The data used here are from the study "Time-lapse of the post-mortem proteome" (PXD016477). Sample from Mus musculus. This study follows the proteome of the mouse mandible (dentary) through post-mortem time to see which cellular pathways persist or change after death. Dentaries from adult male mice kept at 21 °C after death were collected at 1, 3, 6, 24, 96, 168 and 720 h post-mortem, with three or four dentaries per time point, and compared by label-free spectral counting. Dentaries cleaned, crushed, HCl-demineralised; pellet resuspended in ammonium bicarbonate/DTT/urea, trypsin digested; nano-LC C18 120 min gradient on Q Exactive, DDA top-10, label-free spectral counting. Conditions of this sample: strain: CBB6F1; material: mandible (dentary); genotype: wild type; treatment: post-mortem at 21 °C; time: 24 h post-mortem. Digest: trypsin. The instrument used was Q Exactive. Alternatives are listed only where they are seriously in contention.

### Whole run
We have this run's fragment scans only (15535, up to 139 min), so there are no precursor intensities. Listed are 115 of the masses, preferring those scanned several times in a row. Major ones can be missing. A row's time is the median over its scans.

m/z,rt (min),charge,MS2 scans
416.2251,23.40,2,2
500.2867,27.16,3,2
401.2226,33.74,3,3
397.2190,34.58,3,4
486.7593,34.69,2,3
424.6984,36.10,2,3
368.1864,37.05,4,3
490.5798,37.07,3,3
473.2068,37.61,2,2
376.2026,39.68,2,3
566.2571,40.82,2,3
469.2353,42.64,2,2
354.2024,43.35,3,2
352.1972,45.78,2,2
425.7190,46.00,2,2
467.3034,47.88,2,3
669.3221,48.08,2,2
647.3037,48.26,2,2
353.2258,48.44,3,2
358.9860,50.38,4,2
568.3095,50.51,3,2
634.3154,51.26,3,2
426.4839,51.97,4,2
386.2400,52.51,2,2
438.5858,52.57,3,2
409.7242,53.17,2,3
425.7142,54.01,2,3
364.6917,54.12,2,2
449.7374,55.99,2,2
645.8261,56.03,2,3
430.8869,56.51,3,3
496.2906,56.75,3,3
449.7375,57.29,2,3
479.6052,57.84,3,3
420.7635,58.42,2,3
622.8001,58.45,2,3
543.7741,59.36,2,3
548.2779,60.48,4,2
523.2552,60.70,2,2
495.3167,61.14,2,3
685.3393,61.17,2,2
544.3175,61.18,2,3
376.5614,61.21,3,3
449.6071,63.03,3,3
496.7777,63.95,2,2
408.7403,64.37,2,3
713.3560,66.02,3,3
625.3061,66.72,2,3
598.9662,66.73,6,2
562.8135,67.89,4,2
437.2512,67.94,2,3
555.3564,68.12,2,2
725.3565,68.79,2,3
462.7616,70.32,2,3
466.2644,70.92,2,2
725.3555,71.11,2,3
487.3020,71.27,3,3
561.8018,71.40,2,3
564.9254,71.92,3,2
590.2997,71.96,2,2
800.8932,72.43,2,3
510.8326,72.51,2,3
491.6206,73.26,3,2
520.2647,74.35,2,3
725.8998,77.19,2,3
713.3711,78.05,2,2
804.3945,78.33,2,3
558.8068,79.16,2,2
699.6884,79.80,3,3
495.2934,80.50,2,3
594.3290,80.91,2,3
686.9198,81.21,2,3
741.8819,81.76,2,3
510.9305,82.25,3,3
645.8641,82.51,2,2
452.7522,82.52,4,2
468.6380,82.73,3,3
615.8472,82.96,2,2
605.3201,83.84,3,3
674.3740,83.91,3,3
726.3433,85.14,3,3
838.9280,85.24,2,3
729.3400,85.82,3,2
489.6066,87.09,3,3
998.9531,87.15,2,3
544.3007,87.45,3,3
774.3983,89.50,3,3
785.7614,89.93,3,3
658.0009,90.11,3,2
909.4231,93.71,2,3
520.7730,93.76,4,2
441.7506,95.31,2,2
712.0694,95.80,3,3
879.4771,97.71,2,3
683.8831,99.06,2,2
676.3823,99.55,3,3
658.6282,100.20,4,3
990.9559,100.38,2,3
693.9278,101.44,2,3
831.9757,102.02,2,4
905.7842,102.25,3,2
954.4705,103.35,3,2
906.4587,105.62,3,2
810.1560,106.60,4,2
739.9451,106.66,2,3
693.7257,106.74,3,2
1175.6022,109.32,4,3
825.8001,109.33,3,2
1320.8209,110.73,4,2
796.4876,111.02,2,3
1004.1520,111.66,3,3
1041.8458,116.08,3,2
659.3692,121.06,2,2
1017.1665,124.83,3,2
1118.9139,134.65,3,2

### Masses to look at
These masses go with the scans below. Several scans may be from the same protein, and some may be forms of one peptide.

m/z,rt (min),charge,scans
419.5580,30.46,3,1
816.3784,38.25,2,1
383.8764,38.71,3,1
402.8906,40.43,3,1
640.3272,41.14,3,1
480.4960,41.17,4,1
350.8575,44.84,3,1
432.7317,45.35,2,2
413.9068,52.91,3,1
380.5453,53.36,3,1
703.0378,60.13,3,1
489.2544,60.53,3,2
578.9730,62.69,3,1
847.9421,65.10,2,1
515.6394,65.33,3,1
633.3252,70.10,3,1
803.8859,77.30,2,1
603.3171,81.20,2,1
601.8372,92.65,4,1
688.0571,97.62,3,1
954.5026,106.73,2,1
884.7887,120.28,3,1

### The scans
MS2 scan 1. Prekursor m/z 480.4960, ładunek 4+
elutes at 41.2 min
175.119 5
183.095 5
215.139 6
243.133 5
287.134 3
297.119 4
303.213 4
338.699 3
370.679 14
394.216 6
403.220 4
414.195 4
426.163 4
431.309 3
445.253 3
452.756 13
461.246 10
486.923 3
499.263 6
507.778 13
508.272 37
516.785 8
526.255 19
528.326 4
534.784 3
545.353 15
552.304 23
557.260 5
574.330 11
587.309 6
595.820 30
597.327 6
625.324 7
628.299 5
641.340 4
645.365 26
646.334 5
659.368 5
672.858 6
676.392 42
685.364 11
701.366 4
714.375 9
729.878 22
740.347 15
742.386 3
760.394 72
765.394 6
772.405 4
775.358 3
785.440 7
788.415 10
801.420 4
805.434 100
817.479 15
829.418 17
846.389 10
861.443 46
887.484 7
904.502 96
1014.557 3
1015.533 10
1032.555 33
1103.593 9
Candidate: LEEAGGATSAQVEMNKKR 0.99
Peak identities: {"y1": 175.119, "a2": 215.139, "b2": 243.133, "internal SAQ": 287.134, "y2": 303.213, "y5 2+": 338.699, "y6-H2O 2+": 394.216, "y6 2+": 403.220, "y3": 431.309, "y7 2+": 452.756, "y8-H2O 2+": 507.778, "y8-NH3 2+": 508.272, "y8 2+": 516.785, "y4-NH3": 528.326, "y4": 545.353, "y9 2+": 552.304, "b6": 557.260, "y10-NH3 2+": 587.309, "y10 2+": 595.820, "b7": 628.299, "y11 2+": 646.334, "y5-NH3": 659.368, "y12-H2O 2+": 672.858, "y5": 676.392, "y13-H2O 2+": 701.366, "y14-H2O 2+": 729.878, "y15-H2O 2+": 765.394, "y6-NH3": 788.415, "y6": 805.434, "y7-NH3": 887.484, "y7": 904.502, "y8-H2O": 1014.557, "y8-NH3": 1015.533, "y8": 1032.555, "y9": 1103.593}

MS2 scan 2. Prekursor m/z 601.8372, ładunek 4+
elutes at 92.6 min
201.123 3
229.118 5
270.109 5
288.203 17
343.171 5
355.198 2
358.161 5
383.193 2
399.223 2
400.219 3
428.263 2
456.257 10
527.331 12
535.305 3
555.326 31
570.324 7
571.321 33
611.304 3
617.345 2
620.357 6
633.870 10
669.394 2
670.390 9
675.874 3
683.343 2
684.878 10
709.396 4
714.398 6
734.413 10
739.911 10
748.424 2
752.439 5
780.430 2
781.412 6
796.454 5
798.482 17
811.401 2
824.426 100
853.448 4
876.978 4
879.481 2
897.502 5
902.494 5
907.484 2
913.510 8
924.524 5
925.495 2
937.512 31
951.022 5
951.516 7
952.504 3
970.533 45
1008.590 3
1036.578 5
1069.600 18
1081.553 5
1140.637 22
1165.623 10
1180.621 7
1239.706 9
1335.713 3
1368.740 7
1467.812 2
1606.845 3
Candidate: ARDIVPGDIVEVAVGDKVPADIR 0.70; or ARDIVPGDIVEVAVGDKVPADLR 0.25
These differ only by I and L, which have the same mass.
Peak identities (top candidate): {"internal DI-CO": 201.123, "internal DI": 229.118, "internal PGD": 270.109, "y2": 288.203, "b3": 343.171, "internal PGDI": 383.193, "internal VEVA": 399.223, "internal VGDK": 400.219, "a4": 428.263, "b4": 456.257, "a5": 527.331, "y10 2+": 535.305, "b5": 555.326, "y5": 571.321, "internal PGDIVE": 611.304, "y18 3+": 617.345, "y12 2+": 620.357, "y6": 670.390, "y13-H2O 2+": 675.874, "y13 2+": 684.878, "b7": 709.396, "y14 2+": 734.413, "y7": 798.482, "b8": 824.426, "y17 2+": 876.978, "y8": 913.510, "b9": 937.512, "y9": 970.533, "a10": 1008.590, "b10": 1036.578, "y10": 1069.600, "y11": 1140.637, "b11": 1165.623, "y12": 1239.706, "y13": 1368.740, "y14": 1467.812, "b16": 1606.845}

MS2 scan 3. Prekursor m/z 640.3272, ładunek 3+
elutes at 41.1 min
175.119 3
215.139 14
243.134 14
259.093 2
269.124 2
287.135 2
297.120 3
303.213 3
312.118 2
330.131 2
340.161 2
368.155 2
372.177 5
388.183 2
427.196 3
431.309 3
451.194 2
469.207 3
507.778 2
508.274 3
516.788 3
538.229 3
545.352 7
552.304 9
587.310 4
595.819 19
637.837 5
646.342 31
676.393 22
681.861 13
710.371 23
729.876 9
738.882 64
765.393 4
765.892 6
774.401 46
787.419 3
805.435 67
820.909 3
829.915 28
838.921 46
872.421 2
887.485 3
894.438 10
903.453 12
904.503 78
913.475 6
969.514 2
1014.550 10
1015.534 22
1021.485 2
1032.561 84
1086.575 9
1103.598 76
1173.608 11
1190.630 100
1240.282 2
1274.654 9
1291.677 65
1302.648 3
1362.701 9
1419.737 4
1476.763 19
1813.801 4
The same neutral mass as scan 1, in a different charge state and at about the same time. Shared peaks include scan 1's y6, y7, y8, y8 2+, y9, y9 2+, y10 2+ and y11 2+.
Candidate: LEEAGGATSAQVEMNKKR 0.99
Peak identities: {"y1": 175.119, "a2": 215.139, "b2": 243.134, "internal EE": 259.093, "internal SAQ-H2O": 269.124, "internal SAQ": 287.135, "y2": 303.213, "internal EEA-H2O": 312.118, "internal EEA": 330.131, "b3": 372.177, "internal TSAQ": 388.183, "y3": 431.309, "y8-H2O 2+": 507.778, "y8-NH3 2+": 508.274, "y8 2+": 516.788, "y4": 545.352, "y9 2+": 552.304, "y10-NH3 2+": 587.310, "y10 2+": 595.819, "y11 2+": 646.342, "y5": 676.393, "y12 2+": 681.861, "y13 2+": 710.371, "y14-H2O 2+": 729.876, "y14 2+": 738.882, "y15-H2O 2+": 765.393, "y15-NH3 2+": 765.892, "y15 2+": 774.401, "y6-H2O": 787.419, "y6": 805.435, "y16-H2O 2+": 829.915, "y16 2+": 838.921, "y17-H2O 2+": 894.438, "y7": 904.503, "y8-H2O": 1014.550, "y8-NH3": 1015.534, "y8": 1032.561, "y9-NH3": 1086.575, "y9": 1103.598, "y10-NH3": 1173.608, "y10": 1190.630, "y11-NH3": 1274.654, "y11": 1291.677, "y13": 1419.737, "y14": 1476.763}

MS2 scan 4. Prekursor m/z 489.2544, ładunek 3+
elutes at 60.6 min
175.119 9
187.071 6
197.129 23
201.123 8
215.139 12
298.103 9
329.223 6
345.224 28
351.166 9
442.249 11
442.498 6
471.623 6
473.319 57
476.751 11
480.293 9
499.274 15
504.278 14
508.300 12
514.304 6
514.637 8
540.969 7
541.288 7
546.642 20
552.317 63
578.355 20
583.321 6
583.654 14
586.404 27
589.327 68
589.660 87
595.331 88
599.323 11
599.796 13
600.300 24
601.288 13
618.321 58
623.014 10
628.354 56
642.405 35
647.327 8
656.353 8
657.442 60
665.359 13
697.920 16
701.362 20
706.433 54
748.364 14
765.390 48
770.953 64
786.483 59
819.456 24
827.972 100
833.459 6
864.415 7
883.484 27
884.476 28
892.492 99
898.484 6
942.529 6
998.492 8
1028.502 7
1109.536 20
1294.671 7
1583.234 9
Candidate: VEKMNVFNTEVR 0.90
Peak identities: {"y1": 175.119, "a2": 201.123, "y4": 504.278, "y5-NH3": 601.288, "y5": 618.321, "b6": 701.362, "y6-NH3": 748.364, "y6": 765.390, "y9": 1109.536}

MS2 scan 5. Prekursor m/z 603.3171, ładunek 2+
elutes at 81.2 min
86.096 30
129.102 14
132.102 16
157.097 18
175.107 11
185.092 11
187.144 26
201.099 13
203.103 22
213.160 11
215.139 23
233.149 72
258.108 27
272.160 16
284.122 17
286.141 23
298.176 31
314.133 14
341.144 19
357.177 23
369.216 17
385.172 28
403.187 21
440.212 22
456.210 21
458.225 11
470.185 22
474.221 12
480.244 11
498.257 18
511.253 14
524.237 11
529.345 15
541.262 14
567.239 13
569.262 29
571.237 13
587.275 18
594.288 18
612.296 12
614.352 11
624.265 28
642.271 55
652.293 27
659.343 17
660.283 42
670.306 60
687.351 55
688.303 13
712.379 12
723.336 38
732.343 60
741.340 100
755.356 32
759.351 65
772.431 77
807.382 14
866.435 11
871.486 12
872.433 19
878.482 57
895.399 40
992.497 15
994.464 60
Candidate: VGEATETALTTL 0.99
Peak identities: {"imm L/I": 86.096, "a2": 129.102, "y1": 132.102, "b2": 157.097, "y2-H2O": 215.139, "y2": 233.149, "internal GEA": 258.108, "b3": 286.141, "b4": 357.177, "b5-H2O": 440.212, "b5": 458.225, "b6-H2O": 569.262, "b7-H2O": 670.306, "b8-H2O": 741.340, "b8": 759.351, "b9": 872.433}

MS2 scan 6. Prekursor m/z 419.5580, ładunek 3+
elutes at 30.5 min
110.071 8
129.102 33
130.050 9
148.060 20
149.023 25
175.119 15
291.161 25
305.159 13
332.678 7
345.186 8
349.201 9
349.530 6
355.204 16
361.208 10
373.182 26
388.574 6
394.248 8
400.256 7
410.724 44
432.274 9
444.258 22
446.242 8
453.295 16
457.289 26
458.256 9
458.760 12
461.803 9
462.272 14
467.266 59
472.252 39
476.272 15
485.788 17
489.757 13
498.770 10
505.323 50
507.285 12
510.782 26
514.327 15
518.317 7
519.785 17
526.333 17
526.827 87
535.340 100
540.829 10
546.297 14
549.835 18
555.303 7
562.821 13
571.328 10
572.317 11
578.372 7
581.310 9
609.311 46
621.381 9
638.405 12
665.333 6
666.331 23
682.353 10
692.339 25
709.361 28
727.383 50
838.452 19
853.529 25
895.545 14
Candidate: SREVHTKISAE 0.99
Peak identities: {"imm H": 110.071, "y1-H2O": 130.050, "y1": 148.060, "b5 2+": 305.159, "a3": 345.186, "b3": 373.182, "internal KISA": 400.256, "b7-H2O 2+": 410.724, "a4": 444.258, "b8-H2O 2+": 467.266, "b4": 472.252, "b8 2+": 476.272, "b9-H2O 2+": 510.782, "b9 2+": 519.785, "b10-H2O 2+": 546.297, "b10 2+": 555.303, "b5": 609.311, "b7": 838.452}

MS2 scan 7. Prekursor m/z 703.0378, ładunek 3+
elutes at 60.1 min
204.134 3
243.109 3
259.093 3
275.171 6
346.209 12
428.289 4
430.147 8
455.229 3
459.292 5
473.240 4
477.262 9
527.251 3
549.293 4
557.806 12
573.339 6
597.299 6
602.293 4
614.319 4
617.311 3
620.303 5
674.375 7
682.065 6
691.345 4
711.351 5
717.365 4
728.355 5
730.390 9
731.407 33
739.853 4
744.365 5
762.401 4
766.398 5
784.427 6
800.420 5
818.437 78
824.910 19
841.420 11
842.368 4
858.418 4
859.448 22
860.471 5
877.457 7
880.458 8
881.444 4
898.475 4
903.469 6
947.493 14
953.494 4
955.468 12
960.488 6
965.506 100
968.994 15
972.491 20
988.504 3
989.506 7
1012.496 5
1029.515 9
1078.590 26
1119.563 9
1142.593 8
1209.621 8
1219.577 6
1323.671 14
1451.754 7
Candidate: AVNQDKKNMLFSGTNIAAGK 0.99
Peak identities: {"y2": 204.134, "internal NQ": 243.109, "y3": 275.171, "y4": 346.209, "y5": 459.292, "y6": 573.339, "b13 2+": 717.365, "y8": 731.407, "b7": 784.427, "y9-H2O": 800.420, "y9": 818.437, "b15 2+": 824.910, "b8-H2O": 880.458, "b16 2+": 881.444, "b8": 898.475, "y17-NH3 2+": 903.469, "y10-H2O": 947.493, "y18-NH3 2+": 960.488, "y10": 965.506, "y18 2+": 968.994, "b19-NH3 2+": 972.491, "b9-NH3": 1012.496, "b9": 1029.515, "y11": 1078.590, "b10": 1142.593, "y12": 1209.621, "y13": 1323.671}

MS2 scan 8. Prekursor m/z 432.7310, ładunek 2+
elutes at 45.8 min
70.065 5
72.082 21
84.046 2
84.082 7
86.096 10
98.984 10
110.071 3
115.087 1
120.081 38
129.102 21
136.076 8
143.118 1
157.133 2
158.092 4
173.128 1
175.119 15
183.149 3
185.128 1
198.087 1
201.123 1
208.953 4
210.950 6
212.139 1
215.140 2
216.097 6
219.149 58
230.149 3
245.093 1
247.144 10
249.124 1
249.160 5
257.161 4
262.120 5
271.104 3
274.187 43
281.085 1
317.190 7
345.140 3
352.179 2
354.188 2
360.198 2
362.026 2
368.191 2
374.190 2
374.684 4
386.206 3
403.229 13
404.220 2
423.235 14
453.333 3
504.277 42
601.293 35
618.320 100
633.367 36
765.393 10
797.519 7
Relative to scan 4, this peptide measures about 601.29 Da lighter. Shared peaks include scan 4's y1, y4, y5 and y6.
Candidate: VFNTEVR 0.99
Peak identities: {"imm V": 72.082, "imm E-H2O": 84.046, "imm F": 120.081, "y1-NH3": 158.092, "y1": 175.119, "internal NT-H2O": 198.087, "internal NT": 216.097, "a2": 219.149, "b2": 247.144, "y2-NH3": 257.161, "internal FN": 262.120, "y2": 274.187, "internal NTE": 345.140, "y6-H2O 2+": 374.190, "y6-NH3 2+": 374.684, "y3-NH3": 386.206, "y3": 403.229, "y4": 504.277, "y5-NH3": 601.293, "y5": 618.320, "y6": 765.393}

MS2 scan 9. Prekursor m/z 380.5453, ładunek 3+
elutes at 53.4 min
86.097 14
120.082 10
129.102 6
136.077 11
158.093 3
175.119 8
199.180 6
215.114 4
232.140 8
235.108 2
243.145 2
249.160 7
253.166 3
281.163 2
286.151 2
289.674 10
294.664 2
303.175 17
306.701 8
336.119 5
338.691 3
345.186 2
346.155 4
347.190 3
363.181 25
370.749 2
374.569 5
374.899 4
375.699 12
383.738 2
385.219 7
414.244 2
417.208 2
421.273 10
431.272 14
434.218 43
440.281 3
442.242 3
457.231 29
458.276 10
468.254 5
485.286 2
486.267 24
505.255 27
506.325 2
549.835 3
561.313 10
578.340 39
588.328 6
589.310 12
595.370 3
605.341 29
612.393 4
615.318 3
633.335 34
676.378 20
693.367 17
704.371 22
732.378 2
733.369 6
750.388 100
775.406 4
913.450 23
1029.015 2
Candidate: ILYGDFKQR 0.99
Peak identities: {"imm L/I": 86.097, "imm F": 120.082, "imm Y": 136.077, "y1-NH3": 158.093, "y1": 175.119, "a2": 199.180, "y4-NH3 2+": 281.163, "y2-NH3": 286.151, "y4 2+": 289.674, "y2": 303.175, "internal YGD": 336.119, "y5 2+": 347.190, "y6 2+": 375.699, "y3-NH3": 414.244, "y3": 431.272, "y7 2+": 457.231, "y8-NH3 2+": 505.255, "y4-NH3": 561.313, "y4": 578.340, "y5": 693.367, "y6-H2O": 732.378, "y6-NH3": 733.369, "y6": 750.388, "y7": 913.450}

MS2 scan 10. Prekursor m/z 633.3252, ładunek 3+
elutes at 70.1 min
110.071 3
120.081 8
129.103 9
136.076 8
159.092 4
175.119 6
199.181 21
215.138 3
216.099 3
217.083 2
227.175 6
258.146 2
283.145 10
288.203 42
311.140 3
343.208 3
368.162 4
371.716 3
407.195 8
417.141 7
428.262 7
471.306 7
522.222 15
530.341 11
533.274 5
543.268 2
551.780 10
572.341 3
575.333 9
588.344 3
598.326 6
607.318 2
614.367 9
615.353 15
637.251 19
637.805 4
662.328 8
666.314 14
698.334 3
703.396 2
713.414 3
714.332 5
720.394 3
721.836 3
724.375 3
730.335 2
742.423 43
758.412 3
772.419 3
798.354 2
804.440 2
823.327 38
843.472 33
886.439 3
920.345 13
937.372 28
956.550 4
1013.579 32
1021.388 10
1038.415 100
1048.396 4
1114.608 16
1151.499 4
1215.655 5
Candidate: YFGVSETTGLTPDQVKR 0.99
Peak identities: {"imm F": 120.081, "imm Y": 136.076, "y1": 175.119, "a2": 283.145, "b2": 311.140, "b3": 368.162, "y6 2+": 371.716, "y4": 530.341, "y6": 742.423, "y7": 843.472, "y8": 956.550, "y9": 1013.579, "y10": 1114.608, "y11": 1215.655}

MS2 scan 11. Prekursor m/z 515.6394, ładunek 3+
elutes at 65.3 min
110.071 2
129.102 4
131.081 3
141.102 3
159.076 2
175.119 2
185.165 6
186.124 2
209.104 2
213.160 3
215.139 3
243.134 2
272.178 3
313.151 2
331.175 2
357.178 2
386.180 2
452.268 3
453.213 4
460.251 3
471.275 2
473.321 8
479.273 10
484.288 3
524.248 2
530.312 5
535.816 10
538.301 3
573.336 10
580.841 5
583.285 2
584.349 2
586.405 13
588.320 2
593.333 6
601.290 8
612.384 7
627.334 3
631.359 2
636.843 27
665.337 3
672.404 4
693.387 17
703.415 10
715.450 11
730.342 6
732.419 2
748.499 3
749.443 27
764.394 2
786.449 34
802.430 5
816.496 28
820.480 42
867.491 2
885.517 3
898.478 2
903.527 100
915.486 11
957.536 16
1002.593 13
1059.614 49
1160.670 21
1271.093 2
Candidate: IVATTGVSTEIGKIR 0.99
Peak identities: {"internal TG-CO": 131.081, "internal TG": 159.076, "y1": 175.119, "a2": 185.165, "internal GK": 186.124, "b2": 213.160, "internal EI-CO": 215.139, "internal EI": 243.134, "y8 2+": 452.268, "y4": 473.321, "y10 2+": 530.312, "y11 2+": 580.841, "y5": 586.405, "y12 2+": 631.359, "y6": 715.450, "y7": 816.496, "y8-H2O": 885.517, "y8": 903.527, "y9": 1002.593, "y10": 1059.614, "y11": 1160.670}

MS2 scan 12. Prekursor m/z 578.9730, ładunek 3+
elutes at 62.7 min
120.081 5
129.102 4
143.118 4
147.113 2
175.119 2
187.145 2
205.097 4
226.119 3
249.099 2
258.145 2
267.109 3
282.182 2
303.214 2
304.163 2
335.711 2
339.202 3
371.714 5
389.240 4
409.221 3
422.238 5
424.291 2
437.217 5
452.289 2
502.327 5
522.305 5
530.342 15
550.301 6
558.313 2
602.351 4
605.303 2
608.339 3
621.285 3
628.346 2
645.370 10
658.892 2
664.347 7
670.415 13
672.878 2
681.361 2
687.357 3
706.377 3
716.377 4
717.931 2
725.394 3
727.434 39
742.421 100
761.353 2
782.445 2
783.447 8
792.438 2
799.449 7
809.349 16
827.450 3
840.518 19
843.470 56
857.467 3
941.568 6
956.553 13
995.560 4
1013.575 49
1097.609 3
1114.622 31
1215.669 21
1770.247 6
Against scan 10, this peptide measures about 163.06 Da lighter. Shared peaks include that scan's y4, y6, y6 2+, y7, y8, y9, y10 and y11.
Candidate: FGVSETTGLTPDQVKR 0.99
Peak identities: {"imm F": 120.081, "y1": 175.119, "b2": 205.097, "y2": 303.214, "b3": 304.163, "y6 2+": 371.714, "y7 2+": 422.238, "y4": 530.342, "y11 2+": 608.339, "b6": 621.285, "y5-NH3": 628.346, "y5": 645.370, "y12-NH3 2+": 664.347, "y13 2+": 716.377, "y6-NH3": 725.394, "y6": 742.421, "b8-H2O": 761.353, "y7": 843.470, "y8": 956.553, "y9-H2O": 995.560, "y9": 1013.575, "y10": 1114.622, "y11": 1215.669}

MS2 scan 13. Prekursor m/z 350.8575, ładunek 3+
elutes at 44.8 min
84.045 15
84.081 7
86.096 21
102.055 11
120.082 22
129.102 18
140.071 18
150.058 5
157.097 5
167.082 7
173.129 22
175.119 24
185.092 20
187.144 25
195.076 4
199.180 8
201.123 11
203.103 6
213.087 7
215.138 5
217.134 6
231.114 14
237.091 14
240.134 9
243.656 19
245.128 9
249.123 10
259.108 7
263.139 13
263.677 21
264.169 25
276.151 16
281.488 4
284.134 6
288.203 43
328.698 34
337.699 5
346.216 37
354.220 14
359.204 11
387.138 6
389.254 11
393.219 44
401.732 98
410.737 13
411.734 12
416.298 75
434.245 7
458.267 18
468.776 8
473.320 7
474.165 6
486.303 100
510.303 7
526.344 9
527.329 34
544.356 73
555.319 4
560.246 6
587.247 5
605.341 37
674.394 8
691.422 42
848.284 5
Candidate: ETEFQKLR 0.99
Peak identities: {"imm E-H2O": 84.045, "imm K-NH3": 84.081, "imm L/I": 86.096, "a1": 102.055, "imm F": 120.082, "y1": 175.119, "a2": 203.103, "b2-H2O": 213.087, "y4-NH3 2+": 264.169, "y2": 288.203, "y5-NH3 2+": 337.699, "y5 2+": 346.216, "y6-H2O 2+": 401.732, "y6 2+": 410.737, "y3": 416.298, "y4-H2O": 526.344, "y4-NH3": 527.329, "y4": 544.356, "y5-NH3": 674.394, "y5": 691.422}

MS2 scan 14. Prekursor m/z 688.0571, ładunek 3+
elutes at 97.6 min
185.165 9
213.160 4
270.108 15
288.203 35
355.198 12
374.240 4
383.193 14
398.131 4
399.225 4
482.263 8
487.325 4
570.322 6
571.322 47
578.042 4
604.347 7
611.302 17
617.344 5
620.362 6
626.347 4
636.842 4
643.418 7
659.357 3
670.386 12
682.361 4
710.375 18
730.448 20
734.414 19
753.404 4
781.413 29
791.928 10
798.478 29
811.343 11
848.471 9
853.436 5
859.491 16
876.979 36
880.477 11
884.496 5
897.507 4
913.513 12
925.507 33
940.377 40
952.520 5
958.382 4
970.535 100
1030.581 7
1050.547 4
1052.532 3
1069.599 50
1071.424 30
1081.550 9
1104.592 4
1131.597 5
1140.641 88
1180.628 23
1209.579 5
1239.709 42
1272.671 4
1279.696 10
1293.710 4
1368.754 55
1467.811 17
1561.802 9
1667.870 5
Candidate: IVPGDIVEVAVGDKVPADIR 0.80; or IVPGDIVEVAVGDKVPADLR 0.20
These differ only by I and L, which have the same mass.
Peak identities (top candidate): {"a2": 185.165, "b2": 213.160, "internal PGD": 270.108, "y2": 288.203, "internal PGDI": 383.193, "internal VEVA": 399.225, "b5": 482.263, "y5": 571.322, "internal PGDIVE": 611.302, "y18 3+": 617.344, "y12 2+": 620.362, "y6": 670.386, "y14 2+": 734.414, "y7": 798.478, "y16 2+": 848.471, "y17 2+": 876.979, "y8": 913.513, "y18 2+": 925.507, "y9-H2O": 952.520, "y9": 970.535, "y10": 1069.599, "y11": 1140.641, "y12": 1239.709, "y13": 1368.754, "y14": 1467.811}

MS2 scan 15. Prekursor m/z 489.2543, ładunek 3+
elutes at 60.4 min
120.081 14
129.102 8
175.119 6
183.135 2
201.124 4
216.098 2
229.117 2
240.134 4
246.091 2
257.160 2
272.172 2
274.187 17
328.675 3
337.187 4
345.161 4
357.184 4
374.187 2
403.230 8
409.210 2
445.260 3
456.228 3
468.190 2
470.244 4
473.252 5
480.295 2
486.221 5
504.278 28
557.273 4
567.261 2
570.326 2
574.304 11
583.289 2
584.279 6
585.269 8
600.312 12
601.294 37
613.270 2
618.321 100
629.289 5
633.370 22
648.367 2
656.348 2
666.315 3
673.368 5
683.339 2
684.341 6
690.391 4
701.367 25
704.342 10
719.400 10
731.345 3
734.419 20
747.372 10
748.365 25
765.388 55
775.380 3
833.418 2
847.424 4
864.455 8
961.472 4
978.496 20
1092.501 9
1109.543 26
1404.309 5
Same precursor as scan 4 and at about the same time. The peaks in common include that scan's b6, y1, y4, y5, y6 and y9.
Candidate: VEKMNVFNTEVR 0.99
Peak identities: {"imm F": 120.081, "y1": 175.119, "a2": 201.124, "internal NT": 216.098, "b2": 229.117, "internal MN": 246.091, "y2-NH3": 257.160, "y2": 274.187, "internal MNV": 345.161, "internal KMN": 374.187, "y3": 403.230, "y11 3+": 456.228, "b4-H2O": 470.244, "internal KMNV": 473.252, "y4": 504.278, "b5-NH3": 585.269, "y5-H2O": 600.312, "y5-NH3": 601.294, "y5": 618.321, "a6": 673.368, "b6-NH3": 684.341, "b6": 701.367, "y6-H2O": 747.372, "y6-NH3": 748.365, "y6": 765.388, "y7-NH3": 847.424, "y7": 864.455, "y8-NH3": 961.472, "y8": 978.496, "y9": 1109.543}

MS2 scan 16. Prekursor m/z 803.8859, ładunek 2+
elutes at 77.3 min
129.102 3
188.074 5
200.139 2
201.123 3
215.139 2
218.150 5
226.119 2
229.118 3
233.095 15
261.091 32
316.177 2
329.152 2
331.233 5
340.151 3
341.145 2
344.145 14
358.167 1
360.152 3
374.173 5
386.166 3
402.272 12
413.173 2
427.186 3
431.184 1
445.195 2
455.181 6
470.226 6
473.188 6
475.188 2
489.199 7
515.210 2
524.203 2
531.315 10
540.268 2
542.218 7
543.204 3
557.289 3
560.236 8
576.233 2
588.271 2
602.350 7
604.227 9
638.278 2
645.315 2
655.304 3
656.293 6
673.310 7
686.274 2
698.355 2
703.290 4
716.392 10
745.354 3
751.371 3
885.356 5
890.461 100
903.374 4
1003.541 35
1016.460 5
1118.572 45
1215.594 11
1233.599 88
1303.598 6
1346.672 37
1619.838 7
Candidate: MEIDDLSSNAEAIAK 0.99
Peak identities: {"y1-H2O": 129.102, "y2-H2O": 200.139, "y2-NH3": 201.123, "y2": 218.150, "internal ID": 229.118, "a2": 233.095, "b2": 261.091, "y3": 331.233, "internal IDD": 344.145, "internal SSNA": 360.152, "b3": 374.173, "internal NAEA": 386.166, "y4": 402.272, "internal EIDD": 473.188, "b4": 489.199, "y5": 531.315, "a5": 576.233, "y6": 602.350, "b5": 604.227, "y7": 716.392, "y9": 890.461, "y10": 1003.541, "y11": 1118.572, "y12-H2O": 1215.594, "y12": 1233.599, "y13": 1346.672}

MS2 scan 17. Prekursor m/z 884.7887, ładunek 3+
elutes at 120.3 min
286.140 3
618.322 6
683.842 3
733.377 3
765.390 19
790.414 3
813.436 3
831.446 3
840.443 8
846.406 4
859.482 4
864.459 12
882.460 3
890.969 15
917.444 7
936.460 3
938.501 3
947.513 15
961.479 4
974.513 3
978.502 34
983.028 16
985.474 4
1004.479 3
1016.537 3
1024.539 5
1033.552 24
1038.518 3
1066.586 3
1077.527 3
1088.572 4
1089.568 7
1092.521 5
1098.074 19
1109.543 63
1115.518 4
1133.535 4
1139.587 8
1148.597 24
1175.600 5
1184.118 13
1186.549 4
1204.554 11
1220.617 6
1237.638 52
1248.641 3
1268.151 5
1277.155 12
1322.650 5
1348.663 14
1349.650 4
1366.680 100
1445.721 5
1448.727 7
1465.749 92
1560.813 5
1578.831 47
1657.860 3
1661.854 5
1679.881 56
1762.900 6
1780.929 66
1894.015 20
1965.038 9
Against scan 4, the neutral mass is about 1186.60 Da heavier. Recurring here: scan 4's y5, y6 and y9.
Candidate: VGEATETALTTLVEKMNVFNTEVR 0.99
Peak identities: {"b3": 286.140, "y5": 618.322, "y11 2+": 683.842, "y12 2+": 733.377, "y6": 765.390, "y14-H2O 2+": 831.446, "y14 2+": 840.443, "y7": 864.459, "y15-NH3 2+": 882.460, "y15 2+": 890.969, "y16-H2O 2+": 938.501, "y16 2+": 947.513, "y8-NH3": 961.479, "y17-NH3 2+": 974.513, "y8": 978.502, "y17 2+": 983.028, "y18-H2O 2+": 1024.539, "y18 2+": 1033.552, "y19-NH3 2+": 1089.568, "y9-NH3": 1092.521, "y19 2+": 1098.074, "y9": 1109.543, "y20-H2O 2+": 1139.587, "y20 2+": 1148.597, "y21-NH3 2+": 1175.600, "y21 2+": 1184.118, "y10-NH3": 1220.617, "y10": 1237.638, "y22 2+": 1248.641, "y23-H2O 2+": 1268.151, "y23 2+": 1277.155, "y11-H2O": 1348.663, "y11-NH3": 1349.650, "y11": 1366.680, "y12-NH3": 1448.727, "y12": 1465.749, "y13-H2O": 1560.813, "y13": 1578.831, "y14": 1679.881, "y15": 1780.929, "y16": 1894.015, "y17": 1965.038}

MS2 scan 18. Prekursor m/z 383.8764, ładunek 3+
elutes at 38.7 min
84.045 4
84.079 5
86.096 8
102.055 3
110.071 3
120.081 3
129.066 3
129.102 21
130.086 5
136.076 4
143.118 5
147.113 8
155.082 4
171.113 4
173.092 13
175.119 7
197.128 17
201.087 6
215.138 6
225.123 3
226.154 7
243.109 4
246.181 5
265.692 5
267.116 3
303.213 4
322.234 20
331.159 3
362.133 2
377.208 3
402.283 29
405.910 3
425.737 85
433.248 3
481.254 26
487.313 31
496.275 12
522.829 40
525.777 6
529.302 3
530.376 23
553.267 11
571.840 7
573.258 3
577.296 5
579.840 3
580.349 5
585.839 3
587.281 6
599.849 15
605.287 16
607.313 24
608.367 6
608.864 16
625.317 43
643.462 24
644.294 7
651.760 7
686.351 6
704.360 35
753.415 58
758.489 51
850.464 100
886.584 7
Candidate: VAEPKESYVK 0.99
Peak identities: {"imm E-H2O": 84.045, "imm K-NH3": 84.079, "imm E": 102.055, "y1-H2O": 129.102, "y1-NH3": 130.086, "imm Y": 136.076, "a2": 143.118, "y1": 147.113, "b2": 171.113, "internal AE-CO": 173.092, "internal AE": 201.087, "internal PK": 226.154, "y2": 246.181, "y6 2+": 377.208, "y7 2+": 425.737, "y8-H2O 2+": 481.254, "y4": 496.275, "y9 2+": 525.777, "y5-H2O": 607.313, "y5": 625.317, "internal PKESYV": 704.360, "y6": 753.415, "y7": 850.464}

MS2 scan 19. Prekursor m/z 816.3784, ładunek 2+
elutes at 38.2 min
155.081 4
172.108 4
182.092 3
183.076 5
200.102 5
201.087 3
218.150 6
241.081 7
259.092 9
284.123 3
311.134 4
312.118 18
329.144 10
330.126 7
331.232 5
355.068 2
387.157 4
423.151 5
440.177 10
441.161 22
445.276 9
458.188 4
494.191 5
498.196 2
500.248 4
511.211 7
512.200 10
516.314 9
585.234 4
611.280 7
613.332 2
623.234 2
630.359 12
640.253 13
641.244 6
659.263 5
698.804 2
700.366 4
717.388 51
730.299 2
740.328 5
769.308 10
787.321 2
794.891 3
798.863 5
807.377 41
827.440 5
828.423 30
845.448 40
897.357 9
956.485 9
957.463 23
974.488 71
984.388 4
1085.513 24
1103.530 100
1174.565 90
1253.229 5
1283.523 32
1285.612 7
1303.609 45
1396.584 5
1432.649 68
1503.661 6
Candidate: QAEEAEEQSNANLAK 0.99
Peak identities: {"a2": 172.108, "b2-H2O": 182.092, "b2-NH3": 183.076, "b2": 200.102, "internal AE": 201.087, "y2": 218.150, "internal EE-H2O": 241.081, "internal EE": 259.092, "b3-H2O": 311.134, "b3-NH3": 312.118, "b3": 329.144, "internal AEE": 330.126, "y3": 331.232, "b4-H2O": 440.177, "b4-NH3": 441.161, "y4": 445.276, "b4": 458.188, "b5-H2O": 511.211, "b5-NH3": 512.200, "y5": 516.314, "y6-NH3": 613.332, "y6": 630.359, "b6-H2O": 640.253, "b6-NH3": 641.244, "y7-NH3": 700.366, "y7": 717.388, "precursor-H2O 2+": 807.377, "y8-H2O": 827.440, "y8-NH3": 828.423, "y8": 845.448, "b8-H2O": 897.357, "y9-H2O": 956.485, "y9-NH3": 957.463, "y9": 974.488, "b9-H2O": 984.388, "y10-H2O": 1085.513, "y10": 1103.530, "y11": 1174.565, "b12-H2O": 1283.523, "y12-H2O": 1285.612, "y12": 1303.609, "b13-H2O": 1396.584, "y13": 1432.649}

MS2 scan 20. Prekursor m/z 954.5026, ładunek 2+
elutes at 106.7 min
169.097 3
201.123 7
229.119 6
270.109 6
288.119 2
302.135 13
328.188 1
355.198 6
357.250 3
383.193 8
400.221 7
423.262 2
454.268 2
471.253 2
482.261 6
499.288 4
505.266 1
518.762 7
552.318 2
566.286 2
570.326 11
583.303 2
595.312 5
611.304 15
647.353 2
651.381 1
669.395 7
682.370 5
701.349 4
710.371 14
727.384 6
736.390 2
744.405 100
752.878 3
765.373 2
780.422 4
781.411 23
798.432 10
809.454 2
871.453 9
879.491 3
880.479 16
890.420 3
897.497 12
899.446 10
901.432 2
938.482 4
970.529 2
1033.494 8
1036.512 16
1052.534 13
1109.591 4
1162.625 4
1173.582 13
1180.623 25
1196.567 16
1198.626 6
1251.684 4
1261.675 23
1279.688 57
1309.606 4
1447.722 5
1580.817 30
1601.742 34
Candidate: DIVPGDIVEVAVGDKVPAD 0.99
Peak identities: {"a2": 201.123, "b2": 229.119, "internal PGD": 270.109, "y3": 302.135, "b3": 328.188, "y4-H2O": 383.193, "internal VGDK": 400.221, "a5": 454.268, "b5": 482.261, "internal PGDIVE": 611.304, "y13-H2O 2+": 647.353, "y7": 701.349, "b7": 710.371, "y9": 871.453, "b9": 938.482, "y10": 970.529, "y12-H2O": 1180.623, "y12": 1198.626, "y16": 1580.817}

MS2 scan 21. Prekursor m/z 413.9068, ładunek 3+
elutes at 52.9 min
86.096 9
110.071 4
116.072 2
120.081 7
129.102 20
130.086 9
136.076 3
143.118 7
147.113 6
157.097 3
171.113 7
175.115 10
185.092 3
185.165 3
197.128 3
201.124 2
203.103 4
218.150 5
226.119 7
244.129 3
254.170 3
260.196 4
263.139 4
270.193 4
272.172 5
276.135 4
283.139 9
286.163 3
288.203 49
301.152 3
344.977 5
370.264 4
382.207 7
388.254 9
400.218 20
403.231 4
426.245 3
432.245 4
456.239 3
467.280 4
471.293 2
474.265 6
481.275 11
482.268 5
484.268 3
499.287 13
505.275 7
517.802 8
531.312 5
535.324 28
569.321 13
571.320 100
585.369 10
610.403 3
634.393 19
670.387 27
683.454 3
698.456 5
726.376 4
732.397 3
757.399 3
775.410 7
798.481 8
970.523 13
Candidate: VAVGDKVPADIR 0.80; or VAVGDKVPADLR 0.20
These differ only by I and L, which have the same mass.
Peak identities (top candidate): {"imm L/I": 86.096, "internal VG-CO": 129.102, "a2": 143.118, "internal VG": 157.097, "b2": 171.113, "internal VP": 197.128, "internal DK": 244.129, "y2-H2O": 270.193, "y5 2+": 286.163, "y2": 288.203, "internal GDK": 301.152, "internal VGDK": 400.218, "y3": 403.231, "y4": 474.265, "y5": 571.320, "y6": 670.387, "y7": 798.481, "y9": 970.523}

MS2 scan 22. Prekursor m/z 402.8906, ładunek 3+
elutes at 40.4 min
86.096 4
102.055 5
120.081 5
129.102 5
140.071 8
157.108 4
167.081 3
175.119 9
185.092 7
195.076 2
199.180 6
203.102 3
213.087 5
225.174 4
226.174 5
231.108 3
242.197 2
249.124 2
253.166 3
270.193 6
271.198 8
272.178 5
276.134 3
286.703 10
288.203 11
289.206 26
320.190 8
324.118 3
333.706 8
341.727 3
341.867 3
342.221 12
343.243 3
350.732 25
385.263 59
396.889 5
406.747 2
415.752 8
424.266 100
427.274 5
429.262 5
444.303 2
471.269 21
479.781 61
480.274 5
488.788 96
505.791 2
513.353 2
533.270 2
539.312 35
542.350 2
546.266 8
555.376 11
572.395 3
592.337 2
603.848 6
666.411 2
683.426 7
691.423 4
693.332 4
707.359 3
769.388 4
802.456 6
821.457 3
Against scan 13, this peptide measures about 156.10 Da heavier. The peaks in common include that scan's y1. Shifted by that mass, divided by the ion's charge: scan 13's y2 to 444.303 (y3 here), y3 to 572.395 (y4 here), y5 2+ to 424.266 (y6 2+ here), y6 2+ to 488.788 (y7 2+ here).
Candidate: ETEFQKLRR 0.99
Peak identities: {"imm L/I": 86.096, "a1": 102.055, "imm F": 120.081, "y1-H2O": 157.108, "y1": 175.119, "a2": 203.102, "b2-H2O": 213.087, "internal LR-CO": 242.197, "internal LR": 270.193, "internal FQ": 276.134, "y4 2+": 286.703, "y5-NH3 2+": 342.221, "y5 2+": 350.732, "precursor-H2O 3+": 396.889, "y6-NH3 2+": 415.752, "y6 2+": 424.266, "y3-NH3": 427.274, "y3": 444.303, "y7-H2O 2+": 479.781, "y7-NH3 2+": 480.274, "y7 2+": 488.788, "internal EFQK": 533.270, "y8 2+": 539.312, "y4-NH3": 555.376, "y4": 572.395, "y5-NH3": 683.426}

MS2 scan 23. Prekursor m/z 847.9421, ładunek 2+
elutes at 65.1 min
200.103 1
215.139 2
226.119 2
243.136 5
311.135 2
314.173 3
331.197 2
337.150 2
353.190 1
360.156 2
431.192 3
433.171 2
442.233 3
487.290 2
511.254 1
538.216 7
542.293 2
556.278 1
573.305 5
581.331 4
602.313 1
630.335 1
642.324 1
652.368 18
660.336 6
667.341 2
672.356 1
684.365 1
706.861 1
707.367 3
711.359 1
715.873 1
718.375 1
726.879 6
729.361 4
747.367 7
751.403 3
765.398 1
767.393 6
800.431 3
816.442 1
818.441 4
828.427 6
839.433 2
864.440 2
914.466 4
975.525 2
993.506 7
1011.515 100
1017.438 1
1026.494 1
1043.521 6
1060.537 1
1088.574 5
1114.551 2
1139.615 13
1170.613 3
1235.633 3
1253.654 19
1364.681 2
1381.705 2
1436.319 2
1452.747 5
Candidate: IEAQNKPFDAKTSVF 0.99
Peak identities: {"internal AQ": 200.103, "a2": 215.139, "b2": 243.136, "b3": 314.173, "internal PFD": 360.156, "internal PFDA": 431.192, "b4": 442.233, "b5": 556.278, "y5": 581.331, "y6": 652.368, "internal PFDAKT": 660.336, "b6-NH3": 667.341, "b12 2+": 672.356, "b6": 684.365, "b13-H2O 2+": 706.861, "b13-NH3 2+": 707.367, "b13 2+": 715.873, "y13-NH3 2+": 718.375, "y13 2+": 726.879, "b14 2+": 765.398, "y7": 767.393, "precursor-NH3 2+": 839.433, "y8": 914.466, "y9-H2O": 993.506, "y9": 1011.515, "b9-NH3": 1026.494, "b9": 1043.521, "b10": 1114.551, "y10": 1139.615, "y11-H2O": 1235.633, "y11": 1253.654, "y12-NH3": 1364.681, "y12": 1381.705, "y13": 1452.747}

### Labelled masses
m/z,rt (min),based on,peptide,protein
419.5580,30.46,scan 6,SREVHTKISAE,Myh8
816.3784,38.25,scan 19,QAEEAEEQSNANLAK,Myh8
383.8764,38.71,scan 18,VAEPKESYVK,Myh8
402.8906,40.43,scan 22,ETEFQKLRR,Myh8
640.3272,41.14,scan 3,LEEAGGATSAQVEMNKKR,Myh8
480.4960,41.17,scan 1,LEEAGGATSAQVEMNKKR,Myh8
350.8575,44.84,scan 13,ETEFQKLR,Myh8
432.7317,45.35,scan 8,VFNTEVR,Atp2a1
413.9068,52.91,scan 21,VAVGDKVPADIR (I or L uncertain),Atp2a1 (or a close relative)
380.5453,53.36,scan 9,ILYGDFKQR,Myh8 (or a close relative)
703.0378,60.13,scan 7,AVNQDKKNMLFSGTNIAAGK,Atp2a1 (or a close relative)
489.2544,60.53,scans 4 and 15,VEKMNVFNTEVR,Atp2a1
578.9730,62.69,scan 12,FGVSETTGLTPDQVKR,Atp2a1
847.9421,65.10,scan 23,IEAQNKPFDAKTSVF,Myh8
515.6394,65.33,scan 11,IVATTGVSTEIGKIR,Atp2a1
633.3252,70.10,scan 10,YFGVSETTGLTPDQVKR,Atp2a1
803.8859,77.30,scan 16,MEIDDLSSNAEAIAK,Myh8
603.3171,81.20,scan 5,VGEATETALTTL,Atp2a1
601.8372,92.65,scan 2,ARDIVPGDIVEVAVGDKVPADIR (I or L uncertain),Atp2a1 (or a close relative)
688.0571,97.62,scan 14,IVPGDIVEVAVGDKVPADIR (I or L uncertain),Atp2a1 (or a close relative)
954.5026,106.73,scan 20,DIVPGDIVEVAVGDKVPAD,Atp2a1 (or a close relative)
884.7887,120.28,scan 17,VGEATETALTTLVEKMNVFNTEVR,Atp2a1

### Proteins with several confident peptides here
- Scans 1, 3, 6, 9, 13, 16, 18, 19, 22 and 23: 9 peptides of Myosin-8 (Myh8, P13542). These scans cover residues 27-51, 716-724, 1153-1179, 1229-1243, 1884-1898 and 1927-1937 of its 1937 residues. 1 of the peptides could also come from a close relative.
- Scans 2, 4, 5, 7, 8, 10, 11, 12, 14, 15, 17, 20 and 21: 12 peptides of Sarcoplasmic/endoplasmic reticulum calcium ATPase 1 (Atp2a1, Q8R429). These scans cover residues 15-31, 142-164, 199-218, 222-236 and 437-460 of its 994 residues. 5 of the peptides could also come from a close relative.